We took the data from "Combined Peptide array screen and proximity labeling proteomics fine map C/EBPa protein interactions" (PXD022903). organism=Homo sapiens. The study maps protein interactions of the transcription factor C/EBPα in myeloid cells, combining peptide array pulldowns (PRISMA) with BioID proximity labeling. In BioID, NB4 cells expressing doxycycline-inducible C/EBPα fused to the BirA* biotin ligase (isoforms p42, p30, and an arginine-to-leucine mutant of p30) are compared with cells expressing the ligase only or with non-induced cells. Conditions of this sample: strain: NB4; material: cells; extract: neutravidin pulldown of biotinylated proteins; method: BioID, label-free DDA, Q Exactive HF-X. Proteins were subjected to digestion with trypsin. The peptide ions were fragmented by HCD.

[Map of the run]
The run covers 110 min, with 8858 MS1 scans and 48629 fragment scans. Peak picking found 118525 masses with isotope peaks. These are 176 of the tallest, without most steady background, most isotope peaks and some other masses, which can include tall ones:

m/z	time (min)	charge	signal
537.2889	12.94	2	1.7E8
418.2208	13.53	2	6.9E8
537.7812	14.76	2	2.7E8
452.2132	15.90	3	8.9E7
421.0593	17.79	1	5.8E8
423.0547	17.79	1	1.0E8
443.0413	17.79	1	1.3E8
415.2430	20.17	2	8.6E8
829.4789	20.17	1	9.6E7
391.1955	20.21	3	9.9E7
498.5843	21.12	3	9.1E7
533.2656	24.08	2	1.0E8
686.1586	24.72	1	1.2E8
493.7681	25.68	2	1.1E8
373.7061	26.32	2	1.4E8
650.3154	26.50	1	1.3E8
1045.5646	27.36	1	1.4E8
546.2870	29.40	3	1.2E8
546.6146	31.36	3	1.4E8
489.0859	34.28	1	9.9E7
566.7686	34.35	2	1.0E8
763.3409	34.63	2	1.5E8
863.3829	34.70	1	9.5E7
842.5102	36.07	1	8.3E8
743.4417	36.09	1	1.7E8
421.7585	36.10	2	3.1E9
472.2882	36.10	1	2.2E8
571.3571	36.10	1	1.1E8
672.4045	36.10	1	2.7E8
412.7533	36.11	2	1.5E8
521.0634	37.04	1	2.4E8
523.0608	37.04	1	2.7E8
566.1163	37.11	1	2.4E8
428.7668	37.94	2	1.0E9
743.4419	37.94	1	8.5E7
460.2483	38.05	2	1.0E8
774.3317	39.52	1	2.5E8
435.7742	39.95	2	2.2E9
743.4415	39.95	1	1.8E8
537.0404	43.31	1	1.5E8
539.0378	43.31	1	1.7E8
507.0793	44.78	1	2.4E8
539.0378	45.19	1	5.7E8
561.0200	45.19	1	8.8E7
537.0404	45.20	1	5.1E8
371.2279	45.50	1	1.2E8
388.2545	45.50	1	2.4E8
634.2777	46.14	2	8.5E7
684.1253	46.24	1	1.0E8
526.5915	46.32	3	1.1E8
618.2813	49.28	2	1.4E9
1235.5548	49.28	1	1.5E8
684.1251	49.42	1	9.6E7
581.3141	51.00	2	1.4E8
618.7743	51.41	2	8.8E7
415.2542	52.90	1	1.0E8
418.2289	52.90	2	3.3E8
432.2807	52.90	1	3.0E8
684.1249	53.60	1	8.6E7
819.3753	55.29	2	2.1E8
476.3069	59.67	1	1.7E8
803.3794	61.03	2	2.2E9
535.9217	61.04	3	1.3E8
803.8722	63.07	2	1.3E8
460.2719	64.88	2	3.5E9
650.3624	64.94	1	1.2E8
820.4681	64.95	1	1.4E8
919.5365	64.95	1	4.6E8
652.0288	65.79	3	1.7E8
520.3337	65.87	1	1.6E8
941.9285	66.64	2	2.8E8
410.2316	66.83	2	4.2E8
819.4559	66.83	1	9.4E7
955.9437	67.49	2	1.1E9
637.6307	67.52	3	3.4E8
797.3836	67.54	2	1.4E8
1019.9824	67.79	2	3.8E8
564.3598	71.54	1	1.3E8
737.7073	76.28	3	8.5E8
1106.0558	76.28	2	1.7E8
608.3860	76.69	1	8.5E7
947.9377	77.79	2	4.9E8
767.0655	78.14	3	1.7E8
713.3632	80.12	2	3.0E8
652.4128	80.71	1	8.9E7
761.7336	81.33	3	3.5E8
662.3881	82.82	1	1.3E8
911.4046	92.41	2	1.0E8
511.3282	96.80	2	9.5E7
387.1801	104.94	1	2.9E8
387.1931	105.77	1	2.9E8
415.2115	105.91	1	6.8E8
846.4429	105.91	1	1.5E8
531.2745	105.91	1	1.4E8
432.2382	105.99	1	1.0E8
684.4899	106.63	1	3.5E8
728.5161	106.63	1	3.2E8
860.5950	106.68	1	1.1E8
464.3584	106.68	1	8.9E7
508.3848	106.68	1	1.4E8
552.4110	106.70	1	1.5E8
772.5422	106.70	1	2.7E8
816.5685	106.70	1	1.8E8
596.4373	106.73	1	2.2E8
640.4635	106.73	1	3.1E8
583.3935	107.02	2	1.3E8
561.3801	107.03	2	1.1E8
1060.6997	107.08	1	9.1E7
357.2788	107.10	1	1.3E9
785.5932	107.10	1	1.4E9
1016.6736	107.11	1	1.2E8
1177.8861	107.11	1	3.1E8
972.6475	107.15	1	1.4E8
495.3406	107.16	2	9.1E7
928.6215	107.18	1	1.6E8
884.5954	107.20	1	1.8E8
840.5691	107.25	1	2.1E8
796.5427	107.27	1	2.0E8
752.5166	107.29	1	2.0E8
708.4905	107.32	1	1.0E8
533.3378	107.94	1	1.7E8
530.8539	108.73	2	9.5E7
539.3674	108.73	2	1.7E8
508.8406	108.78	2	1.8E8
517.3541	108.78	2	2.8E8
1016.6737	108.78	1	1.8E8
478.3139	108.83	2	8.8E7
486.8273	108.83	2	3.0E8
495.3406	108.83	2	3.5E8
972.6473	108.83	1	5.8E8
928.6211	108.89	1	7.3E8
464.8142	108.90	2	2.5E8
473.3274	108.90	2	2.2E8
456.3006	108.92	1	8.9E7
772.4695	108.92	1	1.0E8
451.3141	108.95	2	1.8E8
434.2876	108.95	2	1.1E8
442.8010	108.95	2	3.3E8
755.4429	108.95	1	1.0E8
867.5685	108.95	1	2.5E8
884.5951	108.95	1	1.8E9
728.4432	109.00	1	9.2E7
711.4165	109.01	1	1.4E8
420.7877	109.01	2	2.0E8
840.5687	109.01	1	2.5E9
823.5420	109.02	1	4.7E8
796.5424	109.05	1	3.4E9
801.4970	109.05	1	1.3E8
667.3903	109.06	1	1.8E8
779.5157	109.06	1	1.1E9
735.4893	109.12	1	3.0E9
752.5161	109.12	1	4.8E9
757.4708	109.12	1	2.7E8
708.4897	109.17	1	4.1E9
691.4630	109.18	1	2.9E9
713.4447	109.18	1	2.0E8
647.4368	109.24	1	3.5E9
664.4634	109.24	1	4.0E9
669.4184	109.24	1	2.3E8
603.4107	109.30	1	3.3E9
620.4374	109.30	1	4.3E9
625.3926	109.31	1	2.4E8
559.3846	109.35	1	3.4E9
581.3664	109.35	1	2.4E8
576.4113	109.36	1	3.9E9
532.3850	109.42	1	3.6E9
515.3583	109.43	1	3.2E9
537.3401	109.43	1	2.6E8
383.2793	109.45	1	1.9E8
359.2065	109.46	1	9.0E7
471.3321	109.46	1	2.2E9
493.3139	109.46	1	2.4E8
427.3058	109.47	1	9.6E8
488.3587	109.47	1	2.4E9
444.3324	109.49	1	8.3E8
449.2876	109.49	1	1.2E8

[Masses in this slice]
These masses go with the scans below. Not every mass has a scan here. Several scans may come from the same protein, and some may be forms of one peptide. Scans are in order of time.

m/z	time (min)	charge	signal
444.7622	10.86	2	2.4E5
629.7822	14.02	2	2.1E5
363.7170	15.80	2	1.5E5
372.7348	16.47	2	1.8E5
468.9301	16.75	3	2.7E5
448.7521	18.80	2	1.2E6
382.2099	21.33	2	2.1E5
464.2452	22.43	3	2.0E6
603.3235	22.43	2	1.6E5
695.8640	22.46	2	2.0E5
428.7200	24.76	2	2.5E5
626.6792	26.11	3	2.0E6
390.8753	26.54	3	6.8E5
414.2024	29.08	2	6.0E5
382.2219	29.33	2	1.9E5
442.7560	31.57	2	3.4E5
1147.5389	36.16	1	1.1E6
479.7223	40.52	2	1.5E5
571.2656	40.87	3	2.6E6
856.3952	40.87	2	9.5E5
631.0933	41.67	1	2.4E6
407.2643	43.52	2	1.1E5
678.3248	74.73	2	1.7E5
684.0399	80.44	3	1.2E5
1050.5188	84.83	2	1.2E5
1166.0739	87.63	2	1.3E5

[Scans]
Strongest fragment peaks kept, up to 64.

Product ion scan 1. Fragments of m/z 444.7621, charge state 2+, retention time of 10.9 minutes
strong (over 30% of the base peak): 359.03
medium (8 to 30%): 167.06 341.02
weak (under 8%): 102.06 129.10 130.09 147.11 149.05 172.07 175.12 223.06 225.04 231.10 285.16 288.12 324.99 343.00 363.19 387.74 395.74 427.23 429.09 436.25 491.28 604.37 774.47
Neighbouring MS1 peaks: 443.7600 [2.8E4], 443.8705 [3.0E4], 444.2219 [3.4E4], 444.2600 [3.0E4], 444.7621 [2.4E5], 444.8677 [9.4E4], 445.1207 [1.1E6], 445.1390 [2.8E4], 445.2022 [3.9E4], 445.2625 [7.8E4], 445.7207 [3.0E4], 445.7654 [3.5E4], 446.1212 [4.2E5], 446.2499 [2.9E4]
Match: NGIIKTDK (0.90)
Labelled peaks: {"129.10": "y_1-H2O", "130.09": "y_1-NH3", "147.11": "y_1", "172.07": "b_2", "285.16": "b_3", "363.19": "y_3", "387.74": "y_7^2", "436.25": "precursor-NH3^2", "491.28": "y_4", "604.37": "y_5", "774.47": "y_7"}

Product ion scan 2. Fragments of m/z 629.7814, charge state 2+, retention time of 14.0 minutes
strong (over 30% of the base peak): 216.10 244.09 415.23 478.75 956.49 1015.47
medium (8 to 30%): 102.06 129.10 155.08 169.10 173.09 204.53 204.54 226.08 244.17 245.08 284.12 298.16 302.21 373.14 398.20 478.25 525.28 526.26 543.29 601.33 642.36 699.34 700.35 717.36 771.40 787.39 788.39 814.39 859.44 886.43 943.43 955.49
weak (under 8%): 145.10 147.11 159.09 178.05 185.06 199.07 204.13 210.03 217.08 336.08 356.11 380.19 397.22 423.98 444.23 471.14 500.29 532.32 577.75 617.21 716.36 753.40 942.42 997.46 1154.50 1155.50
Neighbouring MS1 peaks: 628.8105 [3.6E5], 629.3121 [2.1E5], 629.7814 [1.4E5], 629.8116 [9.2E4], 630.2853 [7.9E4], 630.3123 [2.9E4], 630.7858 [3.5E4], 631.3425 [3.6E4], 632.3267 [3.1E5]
Match: NEEDEVQPNGK (0.99)
Labelled peaks: {"102.06": "immonium E", "129.10": "y_1-H2O", "147.11": "y_1", "204.13": "y_2", "216.10": "a_2", "217.08": "ED-CO internal", "226.08": "b_2-H2O", "244.09": "b_2", "245.08": "ED internal", "356.11": "b_3-NH3", "373.14": "b_3", "397.22": "y_4-H2O", "398.20": "y_4-NH3", "415.23": "y_4", "471.14": "b_4-NH3", "526.26": "y_5-NH3", "543.29": "y_5", "617.21": "b_5", "642.36": "y_6", "753.40": "y_7-H2O", "771.40": "y_7", "886.43": "y_8", "997.46": "y_9-H2O", "1015.47": "y_9"}

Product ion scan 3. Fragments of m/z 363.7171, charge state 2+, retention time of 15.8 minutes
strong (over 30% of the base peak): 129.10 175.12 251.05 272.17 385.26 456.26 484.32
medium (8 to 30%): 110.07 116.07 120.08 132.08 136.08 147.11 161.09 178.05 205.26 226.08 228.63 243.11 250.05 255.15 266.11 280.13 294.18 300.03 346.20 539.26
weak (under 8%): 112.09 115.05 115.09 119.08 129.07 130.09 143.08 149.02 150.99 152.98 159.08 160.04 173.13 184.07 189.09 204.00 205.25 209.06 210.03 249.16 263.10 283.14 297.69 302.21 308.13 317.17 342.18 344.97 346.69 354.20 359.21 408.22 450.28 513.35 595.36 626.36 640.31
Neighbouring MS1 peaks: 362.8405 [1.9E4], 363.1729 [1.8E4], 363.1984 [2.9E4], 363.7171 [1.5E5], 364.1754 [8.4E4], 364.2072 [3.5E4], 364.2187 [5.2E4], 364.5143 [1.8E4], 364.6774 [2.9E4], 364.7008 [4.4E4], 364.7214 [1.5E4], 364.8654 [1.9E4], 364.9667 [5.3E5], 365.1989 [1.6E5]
Match: NGAVLPR (0.35); NGVALPR (0.35)
Labelled peaks for the leading candidate: {"112.09": "immonium R-NH3", "175.12": "y_1", "226.08": "b_3-NH3", "243.11": "b_3", "255.15": "y_2-NH3", "272.17": "y_2", "342.18": "b_4", "385.26": "y_3", "484.32": "y_4", "595.36": "y_6-NH3"}

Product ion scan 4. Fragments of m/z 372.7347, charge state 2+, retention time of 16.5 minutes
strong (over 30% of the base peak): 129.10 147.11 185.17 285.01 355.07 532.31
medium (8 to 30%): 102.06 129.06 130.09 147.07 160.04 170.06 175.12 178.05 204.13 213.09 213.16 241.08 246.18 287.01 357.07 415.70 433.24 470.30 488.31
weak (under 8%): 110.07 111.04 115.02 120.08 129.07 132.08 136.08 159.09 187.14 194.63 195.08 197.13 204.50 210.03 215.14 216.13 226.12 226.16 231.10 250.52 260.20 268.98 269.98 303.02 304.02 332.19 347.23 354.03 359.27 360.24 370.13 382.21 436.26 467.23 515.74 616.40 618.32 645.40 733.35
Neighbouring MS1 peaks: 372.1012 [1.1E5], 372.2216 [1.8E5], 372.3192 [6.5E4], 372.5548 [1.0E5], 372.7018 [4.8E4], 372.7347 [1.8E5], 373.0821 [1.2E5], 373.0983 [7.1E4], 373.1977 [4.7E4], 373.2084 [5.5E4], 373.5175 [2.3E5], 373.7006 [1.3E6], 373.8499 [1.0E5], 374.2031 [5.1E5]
Match: VLVTGAGK (0.99)
Labelled peaks: {"129.10": "y_1-H2O", "130.09": "y_1-NH3", "147.11": "y_1", "185.17": "a_2", "204.13": "y_2", "213.16": "b_2", "332.19": "y_4", "433.24": "y_5", "470.30": "b_5", "532.31": "y_6", "645.40": "y_7"}

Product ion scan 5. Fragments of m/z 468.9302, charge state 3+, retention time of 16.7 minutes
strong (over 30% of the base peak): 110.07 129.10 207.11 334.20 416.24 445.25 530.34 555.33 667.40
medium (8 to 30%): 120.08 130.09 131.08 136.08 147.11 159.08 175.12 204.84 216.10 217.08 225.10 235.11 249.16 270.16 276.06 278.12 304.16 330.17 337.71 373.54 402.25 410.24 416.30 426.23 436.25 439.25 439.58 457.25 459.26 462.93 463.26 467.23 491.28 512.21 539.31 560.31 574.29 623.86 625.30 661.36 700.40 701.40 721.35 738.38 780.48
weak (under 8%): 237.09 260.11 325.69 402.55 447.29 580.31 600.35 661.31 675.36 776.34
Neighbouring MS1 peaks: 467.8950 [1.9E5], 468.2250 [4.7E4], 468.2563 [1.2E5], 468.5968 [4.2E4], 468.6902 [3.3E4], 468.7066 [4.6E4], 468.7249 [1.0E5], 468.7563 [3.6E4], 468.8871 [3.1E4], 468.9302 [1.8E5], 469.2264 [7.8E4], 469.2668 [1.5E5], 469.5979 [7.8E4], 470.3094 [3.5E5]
Match: ASHSELIHNLRK (0.99)
Labelled peaks: {"110.07": "immonium H", "129.10": "y_1-H2O", "130.09": "y_1-NH3", "131.08": "a_2", "147.11": "y_1", "159.08": "b_2", "217.08": "SE internal", "225.10": "SH internal", "278.12": "b_3-H2O", "325.69": "y_5-NH3^2", "330.17": "SEL internal", "334.20": "y_5^2", "416.24": "y_10^3", "416.30": "y_3", "445.25": "y_11^3", "447.29": "y_7^2", "462.93": "precursor-H2O^3", "463.26": "precursor-H2O^3+i", "467.23": "HSEL internal", "512.21": "b_5", "530.34": "y_4", "555.33": "y_9^2", "623.86": "y_10^2", "625.30": "b_6", "667.40": "y_5", "738.38": "b_7", "780.48": "y_6"}

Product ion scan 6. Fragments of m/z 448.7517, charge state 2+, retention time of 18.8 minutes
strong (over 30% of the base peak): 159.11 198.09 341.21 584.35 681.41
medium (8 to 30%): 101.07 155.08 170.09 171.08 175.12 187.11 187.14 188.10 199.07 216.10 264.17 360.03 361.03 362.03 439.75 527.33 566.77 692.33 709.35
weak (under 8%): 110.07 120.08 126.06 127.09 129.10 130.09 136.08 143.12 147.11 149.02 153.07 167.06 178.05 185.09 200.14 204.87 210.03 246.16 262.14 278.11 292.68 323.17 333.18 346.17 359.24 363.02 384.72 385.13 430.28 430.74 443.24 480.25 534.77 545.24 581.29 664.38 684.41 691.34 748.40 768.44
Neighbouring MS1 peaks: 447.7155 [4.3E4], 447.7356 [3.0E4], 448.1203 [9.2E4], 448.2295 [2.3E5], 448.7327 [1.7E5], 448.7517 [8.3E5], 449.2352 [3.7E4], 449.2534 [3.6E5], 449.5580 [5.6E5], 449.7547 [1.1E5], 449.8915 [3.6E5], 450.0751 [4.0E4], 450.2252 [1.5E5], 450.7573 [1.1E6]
Match: QSPGPALAR (0.99)
Labelled peaks: {"101.07": "a_1", "127.09": "PG-CO internal", "155.08": "PG internal", "175.12": "y_1", "185.09": "SP internal", "188.10": "a_2", "198.09": "b_2-H2O", "199.07": "b_2-NH3", "216.10": "b_2", "246.16": "y_2", "264.17": "y_5^2", "292.68": "y_6^2", "323.17": "PGPA internal", "341.21": "y_7^2", "359.24": "y_3", "384.72": "y_8^2", "430.28": "y_4", "439.75": "precursor-H2O^2", "527.33": "y_5", "584.35": "y_6", "664.38": "y_7-NH3", "681.41": "y_7", "768.44": "y_8"}

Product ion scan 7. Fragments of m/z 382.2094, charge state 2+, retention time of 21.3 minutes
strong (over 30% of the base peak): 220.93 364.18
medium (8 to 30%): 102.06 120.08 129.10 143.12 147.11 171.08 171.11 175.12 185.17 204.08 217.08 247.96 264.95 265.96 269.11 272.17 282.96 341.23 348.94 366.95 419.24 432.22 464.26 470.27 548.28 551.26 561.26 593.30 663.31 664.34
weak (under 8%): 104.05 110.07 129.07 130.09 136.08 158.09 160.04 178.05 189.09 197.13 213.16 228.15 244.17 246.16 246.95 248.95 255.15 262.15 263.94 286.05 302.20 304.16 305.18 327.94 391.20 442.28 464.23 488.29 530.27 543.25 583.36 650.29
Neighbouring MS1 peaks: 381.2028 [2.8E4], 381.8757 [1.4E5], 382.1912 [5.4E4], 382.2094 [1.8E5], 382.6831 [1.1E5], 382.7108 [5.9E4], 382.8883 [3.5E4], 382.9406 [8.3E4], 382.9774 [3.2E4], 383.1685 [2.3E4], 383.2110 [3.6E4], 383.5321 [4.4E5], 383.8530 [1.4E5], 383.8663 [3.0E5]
Match: VAEAFAR (0.95)
Labelled peaks: {"102.06": "immonium E", "120.08": "immonium F", "143.12": "a_2", "158.09": "y_1-NH3", "171.11": "b_2", "175.12": "y_1", "228.15": "y_2-H2O", "246.16": "y_2", "464.26": "y_4", "593.30": "y_5", "664.34": "y_6"}

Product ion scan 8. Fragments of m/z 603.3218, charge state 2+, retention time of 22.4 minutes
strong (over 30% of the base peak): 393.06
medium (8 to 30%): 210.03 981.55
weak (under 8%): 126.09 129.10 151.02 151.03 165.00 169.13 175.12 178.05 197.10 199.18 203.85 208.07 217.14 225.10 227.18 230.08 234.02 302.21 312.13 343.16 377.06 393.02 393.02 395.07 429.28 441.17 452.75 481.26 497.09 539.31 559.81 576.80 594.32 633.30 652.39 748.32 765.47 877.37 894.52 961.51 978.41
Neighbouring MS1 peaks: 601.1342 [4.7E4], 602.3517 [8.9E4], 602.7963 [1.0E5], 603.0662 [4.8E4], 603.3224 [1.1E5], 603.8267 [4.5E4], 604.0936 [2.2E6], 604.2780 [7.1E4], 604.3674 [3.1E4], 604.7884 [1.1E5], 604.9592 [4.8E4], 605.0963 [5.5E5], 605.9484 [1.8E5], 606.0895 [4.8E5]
Match: SHSELIHNLR (0.99)
Labelled peaks: {"175.12": "y_1", "197.10": "a_2", "225.10": "b_2", "312.13": "b_3", "441.17": "b_4", "539.31": "y_4", "559.81": "y_9^2", "594.32": "precursor-H2O^2", "652.39": "y_5", "765.47": "y_6", "894.52": "y_7", "981.55": "y_8"}

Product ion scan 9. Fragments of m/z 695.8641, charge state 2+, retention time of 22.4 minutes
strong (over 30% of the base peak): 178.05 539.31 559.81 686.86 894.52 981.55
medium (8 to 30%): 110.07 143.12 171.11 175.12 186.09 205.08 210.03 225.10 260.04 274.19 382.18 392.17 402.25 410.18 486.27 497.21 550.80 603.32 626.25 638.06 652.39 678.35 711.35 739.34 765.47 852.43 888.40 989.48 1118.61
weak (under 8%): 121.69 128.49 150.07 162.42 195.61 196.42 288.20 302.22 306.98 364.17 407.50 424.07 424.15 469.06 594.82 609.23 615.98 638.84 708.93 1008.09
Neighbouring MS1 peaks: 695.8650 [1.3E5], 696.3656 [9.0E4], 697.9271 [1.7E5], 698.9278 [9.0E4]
Against scan 8, the neutral mass is about 185.08 Da heavier. Shared peaks include that scan's y_1, y_4, y_5, y_6, y_7, y_8 and y_9^2. Moved by the same mass: scan 8's b_2 to 410.18 (b_5 here), b_3 to 497.21 (b_6 here), b_4 to 626.25 (b_7 here).
Match: GGASHSELIHNLR (0.99)
Labelled peaks: {"110.07": "immonium H", "175.12": "y_1", "186.09": "b_3", "225.10": "SH internal", "288.20": "y_2", "382.18": "a_5", "392.17": "b_5-H2O", "402.25": "y_3", "410.18": "b_5", "497.21": "b_6", "539.31": "y_4", "550.80": "y_9-H2O^2", "559.81": "y_9^2", "603.32": "y_10^2", "626.25": "b_7", "638.84": "y_11^2", "652.39": "y_5", "686.86": "precursor-H2O^2", "711.35": "a_8", "739.34": "b_8", "765.47": "y_6", "852.43": "b_9", "894.52": "y_7", "981.55": "y_8", "989.48": "b_10", "1118.61": "y_9"}

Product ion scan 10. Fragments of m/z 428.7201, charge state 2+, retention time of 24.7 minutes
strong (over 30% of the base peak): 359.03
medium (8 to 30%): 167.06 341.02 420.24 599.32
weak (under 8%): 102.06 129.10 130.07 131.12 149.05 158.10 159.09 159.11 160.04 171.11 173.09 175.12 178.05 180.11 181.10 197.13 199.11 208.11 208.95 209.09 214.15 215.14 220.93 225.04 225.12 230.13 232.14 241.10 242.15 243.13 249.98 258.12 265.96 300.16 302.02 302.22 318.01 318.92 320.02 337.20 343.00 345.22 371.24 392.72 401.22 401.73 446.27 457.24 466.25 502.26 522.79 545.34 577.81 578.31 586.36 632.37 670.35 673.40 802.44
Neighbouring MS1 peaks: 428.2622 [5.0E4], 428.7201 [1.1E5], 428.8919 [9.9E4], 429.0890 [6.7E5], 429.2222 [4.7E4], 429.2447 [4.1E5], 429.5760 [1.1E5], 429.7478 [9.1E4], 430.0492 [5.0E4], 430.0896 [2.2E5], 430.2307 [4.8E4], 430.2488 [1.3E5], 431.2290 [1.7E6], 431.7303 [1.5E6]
Match: WAPTPER (0.90)
Labelled peaks: {"102.06": "immonium E", "159.09": "immonium W", "175.12": "y_1", "230.13": "a_2", "258.12": "b_2", "300.16": "y_5^2", "401.22": "y_3", "502.26": "y_4", "599.32": "y_5", "670.35": "y_6"}
Likely interfering peptide: QPSVTIGR/2 at m/z 429.25, with y_2 232.14, y_3 345.22, y_4 446.27, y_5 545.34, y_6 632.37

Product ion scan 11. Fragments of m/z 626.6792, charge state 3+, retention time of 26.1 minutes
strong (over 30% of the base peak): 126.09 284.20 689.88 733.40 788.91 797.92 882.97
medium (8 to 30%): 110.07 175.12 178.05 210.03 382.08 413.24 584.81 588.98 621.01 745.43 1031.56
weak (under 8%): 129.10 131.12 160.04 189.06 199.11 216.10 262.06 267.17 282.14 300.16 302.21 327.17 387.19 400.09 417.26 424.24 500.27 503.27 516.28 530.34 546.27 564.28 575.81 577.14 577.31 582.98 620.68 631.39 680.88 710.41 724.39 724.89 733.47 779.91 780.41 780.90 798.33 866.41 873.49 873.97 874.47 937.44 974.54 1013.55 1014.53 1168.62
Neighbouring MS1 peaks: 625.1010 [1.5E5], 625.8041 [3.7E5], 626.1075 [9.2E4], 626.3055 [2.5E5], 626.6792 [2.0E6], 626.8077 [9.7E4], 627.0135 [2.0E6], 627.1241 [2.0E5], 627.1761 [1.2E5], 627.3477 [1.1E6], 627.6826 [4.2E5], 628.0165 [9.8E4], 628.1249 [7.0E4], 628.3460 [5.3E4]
Match: VAEAFARTGKSIEQLEK selected as M+1 (0.30); LVAFSTWIDRTRWAR (0.10)
Labelled peaks for the leading candidate: {"129.10": "y_1-H2O", "282.14": "b_3-H2O", "300.16": "b_3", "500.27": "y_4-NH3", "516.28": "b_10^2", "974.54": "y_8", "1013.55": "b_10-H2O", "1014.53": "b_10-NH3", "1031.56": "b_10"}

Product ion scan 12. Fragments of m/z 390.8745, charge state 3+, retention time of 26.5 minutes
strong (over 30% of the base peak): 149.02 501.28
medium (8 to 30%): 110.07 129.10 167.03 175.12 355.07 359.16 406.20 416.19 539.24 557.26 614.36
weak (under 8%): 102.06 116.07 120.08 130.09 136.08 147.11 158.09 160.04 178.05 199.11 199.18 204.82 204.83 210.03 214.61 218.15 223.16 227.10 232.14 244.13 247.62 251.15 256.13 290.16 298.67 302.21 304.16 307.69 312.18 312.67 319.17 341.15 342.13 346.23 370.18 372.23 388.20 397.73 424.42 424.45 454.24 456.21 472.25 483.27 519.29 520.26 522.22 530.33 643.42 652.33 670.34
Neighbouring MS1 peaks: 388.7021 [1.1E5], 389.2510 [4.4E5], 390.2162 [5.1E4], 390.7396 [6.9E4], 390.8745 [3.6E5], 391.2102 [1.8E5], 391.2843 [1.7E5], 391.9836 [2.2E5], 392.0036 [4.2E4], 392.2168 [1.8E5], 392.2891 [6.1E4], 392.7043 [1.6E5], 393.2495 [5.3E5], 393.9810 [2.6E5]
Match: KDDPTLLS(-h2o)SGR (0.70)
Labelled peaks: {"158.09": "y_1-NH3", "175.12": "y_1", "227.10": "b_2-NH3", "232.14": "y_2", "244.13": "b_2", "307.69": "y_6^2", "319.17": "y_3", "341.15": "b_3-H2O", "342.13": "b_3-NH3", "359.16": "b_3", "370.18": "y_4-H2O", "388.20": "y_4", "397.73": "y_8-H2O^2", "456.21": "b_4", "483.27": "y_5-H2O", "501.28": "y_5", "539.24": "b_5-H2O", "557.26": "b_5", "614.36": "y_6", "652.33": "b_6-H2O", "670.34": "b_6"}

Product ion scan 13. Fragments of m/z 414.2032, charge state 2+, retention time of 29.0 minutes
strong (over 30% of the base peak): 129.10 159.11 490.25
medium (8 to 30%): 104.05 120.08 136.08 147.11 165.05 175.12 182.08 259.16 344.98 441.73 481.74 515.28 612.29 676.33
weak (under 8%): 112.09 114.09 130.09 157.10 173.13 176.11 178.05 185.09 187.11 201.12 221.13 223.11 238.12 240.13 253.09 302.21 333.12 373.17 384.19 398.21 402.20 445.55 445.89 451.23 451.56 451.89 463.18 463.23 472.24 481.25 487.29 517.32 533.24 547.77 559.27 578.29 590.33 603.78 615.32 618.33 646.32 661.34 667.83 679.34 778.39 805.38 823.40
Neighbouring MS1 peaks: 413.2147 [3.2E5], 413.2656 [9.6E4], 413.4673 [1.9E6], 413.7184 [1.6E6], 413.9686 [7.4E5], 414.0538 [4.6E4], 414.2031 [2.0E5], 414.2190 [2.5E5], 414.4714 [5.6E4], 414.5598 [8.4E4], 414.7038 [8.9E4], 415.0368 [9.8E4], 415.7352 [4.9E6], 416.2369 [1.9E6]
Match: KGTDIMY (0.35)
Labelled peaks: {"104.05": "immonium M", "136.08": "immonium Y", "182.08": "y_1", "384.19": "b_4-H2O", "402.20": "b_4", "487.29": "a_5", "515.28": "b_5", "618.33": "a_6", "646.32": "b_6"}

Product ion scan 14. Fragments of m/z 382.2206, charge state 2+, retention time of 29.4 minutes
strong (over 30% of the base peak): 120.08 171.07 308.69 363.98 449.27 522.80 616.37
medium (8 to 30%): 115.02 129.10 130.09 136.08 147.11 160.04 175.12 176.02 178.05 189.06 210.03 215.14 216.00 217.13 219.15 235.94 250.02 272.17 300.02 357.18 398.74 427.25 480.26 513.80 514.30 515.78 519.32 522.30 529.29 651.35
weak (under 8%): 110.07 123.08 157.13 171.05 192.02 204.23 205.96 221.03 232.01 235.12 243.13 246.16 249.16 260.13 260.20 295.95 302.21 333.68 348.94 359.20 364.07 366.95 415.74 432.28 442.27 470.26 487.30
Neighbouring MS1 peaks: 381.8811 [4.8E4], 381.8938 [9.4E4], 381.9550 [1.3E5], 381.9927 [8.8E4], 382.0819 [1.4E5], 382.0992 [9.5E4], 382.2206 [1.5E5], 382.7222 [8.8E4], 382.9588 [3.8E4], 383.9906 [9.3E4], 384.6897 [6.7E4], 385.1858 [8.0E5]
Match: FPSTAIK (0.98)
Labelled peaks: {"120.08": "immonium F", "129.10": "y_1-H2O", "130.09": "y_1-NH3", "147.11": "y_1", "217.13": "a_2", "260.13": "STA internal", "260.20": "y_2", "308.69": "y_6^2", "357.18": "PSTA internal", "432.28": "y_4", "470.26": "PSTAI internal", "519.32": "y_5", "616.37": "y_6"}

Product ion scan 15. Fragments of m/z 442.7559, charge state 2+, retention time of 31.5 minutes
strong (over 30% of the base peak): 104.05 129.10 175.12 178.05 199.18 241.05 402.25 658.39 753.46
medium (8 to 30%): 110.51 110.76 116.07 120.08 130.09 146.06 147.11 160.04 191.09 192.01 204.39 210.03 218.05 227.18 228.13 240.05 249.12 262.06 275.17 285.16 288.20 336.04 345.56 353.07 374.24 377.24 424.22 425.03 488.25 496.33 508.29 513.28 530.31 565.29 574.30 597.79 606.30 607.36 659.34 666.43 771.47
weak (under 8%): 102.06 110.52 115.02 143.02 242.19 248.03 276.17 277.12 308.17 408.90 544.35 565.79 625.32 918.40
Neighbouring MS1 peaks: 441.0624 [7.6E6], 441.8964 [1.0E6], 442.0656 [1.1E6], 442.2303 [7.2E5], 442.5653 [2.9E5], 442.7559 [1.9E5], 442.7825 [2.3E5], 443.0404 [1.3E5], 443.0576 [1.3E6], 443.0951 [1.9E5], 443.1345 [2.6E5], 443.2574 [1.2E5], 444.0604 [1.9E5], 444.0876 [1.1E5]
Match: MSGLHLVK (0.90)
Labelled peaks: {"104.05": "immonium M", "129.10": "y_1-H2O", "130.09": "y_1-NH3", "147.11": "y_1", "191.09": "a_2", "377.24": "y_7^2", "496.33": "y_4", "666.43": "y_6", "753.46": "y_7"}

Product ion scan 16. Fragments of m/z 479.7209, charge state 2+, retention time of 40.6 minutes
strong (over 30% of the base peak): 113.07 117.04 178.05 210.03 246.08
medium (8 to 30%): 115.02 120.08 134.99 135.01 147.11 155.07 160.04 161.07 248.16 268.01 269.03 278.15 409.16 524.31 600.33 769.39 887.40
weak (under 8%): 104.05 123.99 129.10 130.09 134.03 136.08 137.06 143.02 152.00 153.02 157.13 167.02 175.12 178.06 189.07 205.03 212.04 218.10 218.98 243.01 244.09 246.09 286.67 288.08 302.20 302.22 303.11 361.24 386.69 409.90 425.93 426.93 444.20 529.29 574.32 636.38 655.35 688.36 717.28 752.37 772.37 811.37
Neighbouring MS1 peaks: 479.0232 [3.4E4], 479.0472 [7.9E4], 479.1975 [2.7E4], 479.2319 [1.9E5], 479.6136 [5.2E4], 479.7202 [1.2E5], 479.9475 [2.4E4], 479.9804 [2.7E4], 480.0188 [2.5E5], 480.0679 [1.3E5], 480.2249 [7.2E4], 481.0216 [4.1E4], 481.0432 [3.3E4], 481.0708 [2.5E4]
Match: none found

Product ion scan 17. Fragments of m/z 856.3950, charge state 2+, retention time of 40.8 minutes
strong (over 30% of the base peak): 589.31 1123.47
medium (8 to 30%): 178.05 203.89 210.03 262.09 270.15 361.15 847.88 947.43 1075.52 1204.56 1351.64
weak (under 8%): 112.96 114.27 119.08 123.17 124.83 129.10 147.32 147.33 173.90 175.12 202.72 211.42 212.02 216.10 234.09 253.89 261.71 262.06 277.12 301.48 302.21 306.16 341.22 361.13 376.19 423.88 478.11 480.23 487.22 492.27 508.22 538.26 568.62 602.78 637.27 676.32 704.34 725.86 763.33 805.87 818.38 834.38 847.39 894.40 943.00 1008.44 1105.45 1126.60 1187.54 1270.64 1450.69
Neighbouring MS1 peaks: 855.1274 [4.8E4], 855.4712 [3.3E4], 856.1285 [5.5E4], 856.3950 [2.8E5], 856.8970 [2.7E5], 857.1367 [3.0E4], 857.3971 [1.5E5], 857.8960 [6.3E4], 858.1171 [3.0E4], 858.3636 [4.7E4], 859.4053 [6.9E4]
Match: TC(cam)VFEKENDPSVMR (0.99)
Labelled peaks: {"175.12": "y_1", "234.09": "a_2", "262.09": "b_2", "277.12": "FE internal", "306.16": "y_2", "361.15": "b_3", "376.19": "VFE internal", "480.23": "a_4", "487.22": "KEND internal", "508.22": "b_4", "538.26": "y_9^2", "589.31": "y_5", "602.78": "y_10^2", "637.27": "b_5", "676.32": "y_11^2", "704.34": "y_6", "725.86": "y_12^2", "805.87": "y_13^2", "818.38": "y_7", "847.39": "precursor-H2O^2", "847.88": "precursor-NH3^2", "894.40": "b_7", "947.43": "y_8", "1008.44": "b_8", "1075.52": "y_9", "1105.45": "b_9-H2O", "1123.47": "b_9", "1187.54": "y_10-NH3", "1204.56": "y_10", "1351.64": "y_11", "1450.69": "y_12"}

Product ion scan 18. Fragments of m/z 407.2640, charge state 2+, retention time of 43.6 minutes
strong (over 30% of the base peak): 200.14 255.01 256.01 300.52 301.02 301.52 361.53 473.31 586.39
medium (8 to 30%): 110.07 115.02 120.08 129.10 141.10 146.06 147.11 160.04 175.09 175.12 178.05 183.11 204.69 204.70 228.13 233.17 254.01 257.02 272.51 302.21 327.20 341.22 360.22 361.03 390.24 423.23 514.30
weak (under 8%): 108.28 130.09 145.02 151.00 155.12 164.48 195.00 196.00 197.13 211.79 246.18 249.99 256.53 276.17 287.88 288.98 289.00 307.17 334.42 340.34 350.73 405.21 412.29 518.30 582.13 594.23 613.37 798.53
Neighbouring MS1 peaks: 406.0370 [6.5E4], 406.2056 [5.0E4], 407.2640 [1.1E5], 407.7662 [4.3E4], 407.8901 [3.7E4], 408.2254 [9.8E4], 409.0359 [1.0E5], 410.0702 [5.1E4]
Match: NIILGGVK (0.70)
Labelled peaks: {"129.10": "y_1-H2O", "130.09": "y_1-NH3", "147.11": "y_1", "200.14": "a_2", "228.13": "b_2", "246.18": "y_2", "327.20": "LGGV internal", "341.22": "b_3", "360.22": "y_4", "473.31": "y_5", "586.39": "y_6"}

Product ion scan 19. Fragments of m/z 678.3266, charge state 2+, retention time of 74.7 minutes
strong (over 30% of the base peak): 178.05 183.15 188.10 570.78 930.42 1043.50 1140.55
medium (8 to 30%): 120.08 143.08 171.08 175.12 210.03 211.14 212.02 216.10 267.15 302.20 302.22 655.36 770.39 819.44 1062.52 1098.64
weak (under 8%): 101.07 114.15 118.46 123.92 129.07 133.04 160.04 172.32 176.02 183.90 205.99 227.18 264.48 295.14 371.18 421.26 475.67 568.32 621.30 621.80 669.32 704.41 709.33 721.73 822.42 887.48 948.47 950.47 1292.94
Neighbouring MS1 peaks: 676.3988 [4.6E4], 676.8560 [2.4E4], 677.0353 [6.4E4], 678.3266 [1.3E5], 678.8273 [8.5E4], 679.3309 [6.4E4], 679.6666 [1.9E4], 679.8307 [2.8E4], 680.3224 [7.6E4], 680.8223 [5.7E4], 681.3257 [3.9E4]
Match: NTPLC(cam)DSFVFR (0.99)
Labelled peaks: {"120.08": "immonium F", "133.04": "immonium C(cam)", "175.12": "y_1", "183.15": "PL-CO internal", "188.10": "a_2", "211.14": "PL internal", "216.10": "b_2", "295.14": "b_3-H2O", "371.18": "PLC(cam) internal", "421.26": "y_3", "568.32": "y_4", "570.78": "y_9^2", "621.30": "y_10^2", "655.36": "y_5", "669.32": "precursor-H2O^2", "770.39": "y_6", "930.42": "y_7", "1043.50": "y_8", "1140.55": "y_9"}

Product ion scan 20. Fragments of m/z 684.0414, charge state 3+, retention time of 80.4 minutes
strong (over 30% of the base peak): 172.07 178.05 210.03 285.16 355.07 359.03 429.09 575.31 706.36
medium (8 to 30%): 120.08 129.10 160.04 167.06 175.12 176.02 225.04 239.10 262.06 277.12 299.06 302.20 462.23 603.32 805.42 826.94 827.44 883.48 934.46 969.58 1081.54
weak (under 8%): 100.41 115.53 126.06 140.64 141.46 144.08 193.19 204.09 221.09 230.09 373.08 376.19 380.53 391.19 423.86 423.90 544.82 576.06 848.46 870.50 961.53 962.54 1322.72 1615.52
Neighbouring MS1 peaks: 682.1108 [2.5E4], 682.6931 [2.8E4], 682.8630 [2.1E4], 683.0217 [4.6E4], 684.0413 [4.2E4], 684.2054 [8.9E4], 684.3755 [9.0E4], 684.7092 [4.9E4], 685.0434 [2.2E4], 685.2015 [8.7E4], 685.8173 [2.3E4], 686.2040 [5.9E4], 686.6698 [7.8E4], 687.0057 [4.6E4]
Match: NGIIKTDKVFEVMLATDR (0.99)
Labelled peaks: {"120.08": "immonium F", "144.08": "a_2", "172.07": "b_2", "175.12": "y_1", "285.16": "b_3", "376.19": "VFE internal", "391.19": "y_3", "462.23": "y_4", "575.31": "y_5", "706.36": "y_6", "805.42": "y_7", "826.94": "y_14^2", "827.44": "y_14^2+i", "870.50": "b_8", "883.48": "y_15^2", "934.46": "y_8", "969.58": "b_9", "1081.54": "y_9"}

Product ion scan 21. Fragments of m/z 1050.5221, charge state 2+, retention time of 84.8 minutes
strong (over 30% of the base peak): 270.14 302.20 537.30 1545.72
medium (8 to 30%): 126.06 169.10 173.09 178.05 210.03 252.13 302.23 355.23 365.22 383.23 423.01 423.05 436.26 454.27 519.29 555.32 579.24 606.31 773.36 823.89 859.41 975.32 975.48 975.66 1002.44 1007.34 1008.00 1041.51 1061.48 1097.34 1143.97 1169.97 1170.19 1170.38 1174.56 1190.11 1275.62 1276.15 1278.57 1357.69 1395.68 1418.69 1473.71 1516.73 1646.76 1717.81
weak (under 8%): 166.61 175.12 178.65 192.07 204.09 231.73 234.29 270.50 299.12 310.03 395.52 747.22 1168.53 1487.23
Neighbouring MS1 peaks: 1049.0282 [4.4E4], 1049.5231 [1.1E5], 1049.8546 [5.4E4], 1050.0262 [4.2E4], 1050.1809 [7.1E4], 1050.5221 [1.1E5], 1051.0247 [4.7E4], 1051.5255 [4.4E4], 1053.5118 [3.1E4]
Match: PATIATPAVFEHMEQC(cam)AVK (0.90)
Labelled peaks: {"169.10": "b_2", "173.09": "AT internal", "252.13": "b_3-H2O", "270.14": "b_3", "355.23": "a_4", "365.22": "b_4-H2O", "383.23": "b_4", "436.26": "b_5-H2O", "454.27": "b_5", "537.30": "b_6-H2O", "555.32": "b_6", "773.36": "y_13^2", "823.89": "y_14^2", "859.41": "y_15^2", "1002.44": "y_8", "1041.51": "precursor-H2O^2", "1278.57": "y_10", "1545.72": "y_13", "1646.76": "y_14", "1717.81": "y_15"}

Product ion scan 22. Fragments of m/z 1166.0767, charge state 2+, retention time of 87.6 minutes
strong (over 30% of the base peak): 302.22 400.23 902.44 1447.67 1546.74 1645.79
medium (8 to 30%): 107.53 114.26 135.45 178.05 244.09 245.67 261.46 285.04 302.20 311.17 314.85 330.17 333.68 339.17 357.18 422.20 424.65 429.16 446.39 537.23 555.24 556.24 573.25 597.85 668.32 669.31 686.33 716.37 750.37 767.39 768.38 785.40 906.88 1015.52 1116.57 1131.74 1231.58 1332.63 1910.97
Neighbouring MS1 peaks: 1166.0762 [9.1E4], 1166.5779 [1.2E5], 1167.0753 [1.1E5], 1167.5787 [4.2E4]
Match: ENLTDLVVDTDTLGESTQPQR (0.99)
Labelled peaks: {"244.09": "b_2", "330.17": "LTD internal", "339.17": "b_3-H2O", "357.18": "b_3", "400.23": "y_3", "555.24": "b_5-H2O", "573.25": "b_5", "668.32": "b_6-H2O", "669.31": "b_6-NH3", "686.33": "b_6", "716.37": "y_6", "767.39": "b_7-H2O", "768.38": "b_7-NH3", "785.40": "b_7", "902.44": "y_8", "1015.52": "y_9", "1116.57": "y_10", "1332.63": "y_12", "1447.67": "y_13", "1546.74": "y_14", "1645.79": "y_15"}

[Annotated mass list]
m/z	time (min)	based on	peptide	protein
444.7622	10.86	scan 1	NGIIKTDK	PCMT1
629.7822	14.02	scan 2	NEEDEVQPNGK	ACSL3
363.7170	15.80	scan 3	NGAVLPR (only a guess)	-
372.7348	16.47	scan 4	VLVTGAGK	DCXR
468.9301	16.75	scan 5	ASHSELIHNLRK	PCMT1
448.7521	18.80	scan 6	QSPGPALAR	FOXK1
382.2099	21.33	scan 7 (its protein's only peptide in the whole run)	VAEAFAR	GPD1 (or a close relative) (rests on one peptide)
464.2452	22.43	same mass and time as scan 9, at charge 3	GGASHSELIHNLR	PCMT1
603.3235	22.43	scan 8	SHSELIHNLR	PCMT1
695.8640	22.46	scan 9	GGASHSELIHNLR	PCMT1
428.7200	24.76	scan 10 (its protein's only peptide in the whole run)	WAPTPER	PCIF1 (rests on one peptide)
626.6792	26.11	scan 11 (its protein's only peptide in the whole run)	VAEAFARTGKSIEQLEK selected as M+1 (only a guess)	GPD1, if the peptide is right (rests on one peptide)
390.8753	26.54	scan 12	KDDPTLLS(-h2o)SGR (uncertain)	PCMT1, if the peptide is right
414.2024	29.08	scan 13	KGTDIMY (only a guess)	SLC25A5, if the peptide is right
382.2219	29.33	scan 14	FPSTAIK	FOXK1
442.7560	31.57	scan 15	MSGLHLVK	ACACA (or a close relative)
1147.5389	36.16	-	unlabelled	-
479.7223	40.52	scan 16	unlabelled	-
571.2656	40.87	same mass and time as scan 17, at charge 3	TC(cam)VFEKENDPSVMR	ACACA
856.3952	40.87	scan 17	TC(cam)VFEKENDPSVMR	ACACA
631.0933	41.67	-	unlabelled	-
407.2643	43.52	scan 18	NIILGGVK (uncertain)	UBA1, if the peptide is right
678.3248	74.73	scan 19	NTPLC(cam)DSFVFR	ACSL3
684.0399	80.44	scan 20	NGIIKTDKVFEVMLATDR	PCMT1
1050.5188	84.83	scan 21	PATIATPAVFEHMEQC(cam)AVK	ACACA
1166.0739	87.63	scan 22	ENLTDLVVDTDTLGESTQPQR	MDC1

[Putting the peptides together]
- Scans 1, 5, 8, 9 and 20: 5 peptides of Protein-L-isoaspartate(D-aspartate) O-methyltransferase (PCMT1, P22061). These scans cover residues 6-37 of its 227 residues. Scan 12 may belong here too.
- Scans 2 and 19: 2 peptides of Fatty acid CoA ligase Acsl3 (ACSL3, O95573). These scans cover residues 112-122 and 425-435 of its 720 residues.
- Scans 6 and 14: 2 peptides of Forkhead box protein K1 (FOXK1, P85037). These scans cover residues 100-108 and 192-198 of its 733 residues.
- Scans 15, 17 and 21: 3 peptides of Acetyl-CoA carboxylase 1 (ACACA, Q13085). These scans cover residues 79-86, 392-410 and 742-755 of its 2346 residues. 1 of the peptides could also come from a close relative.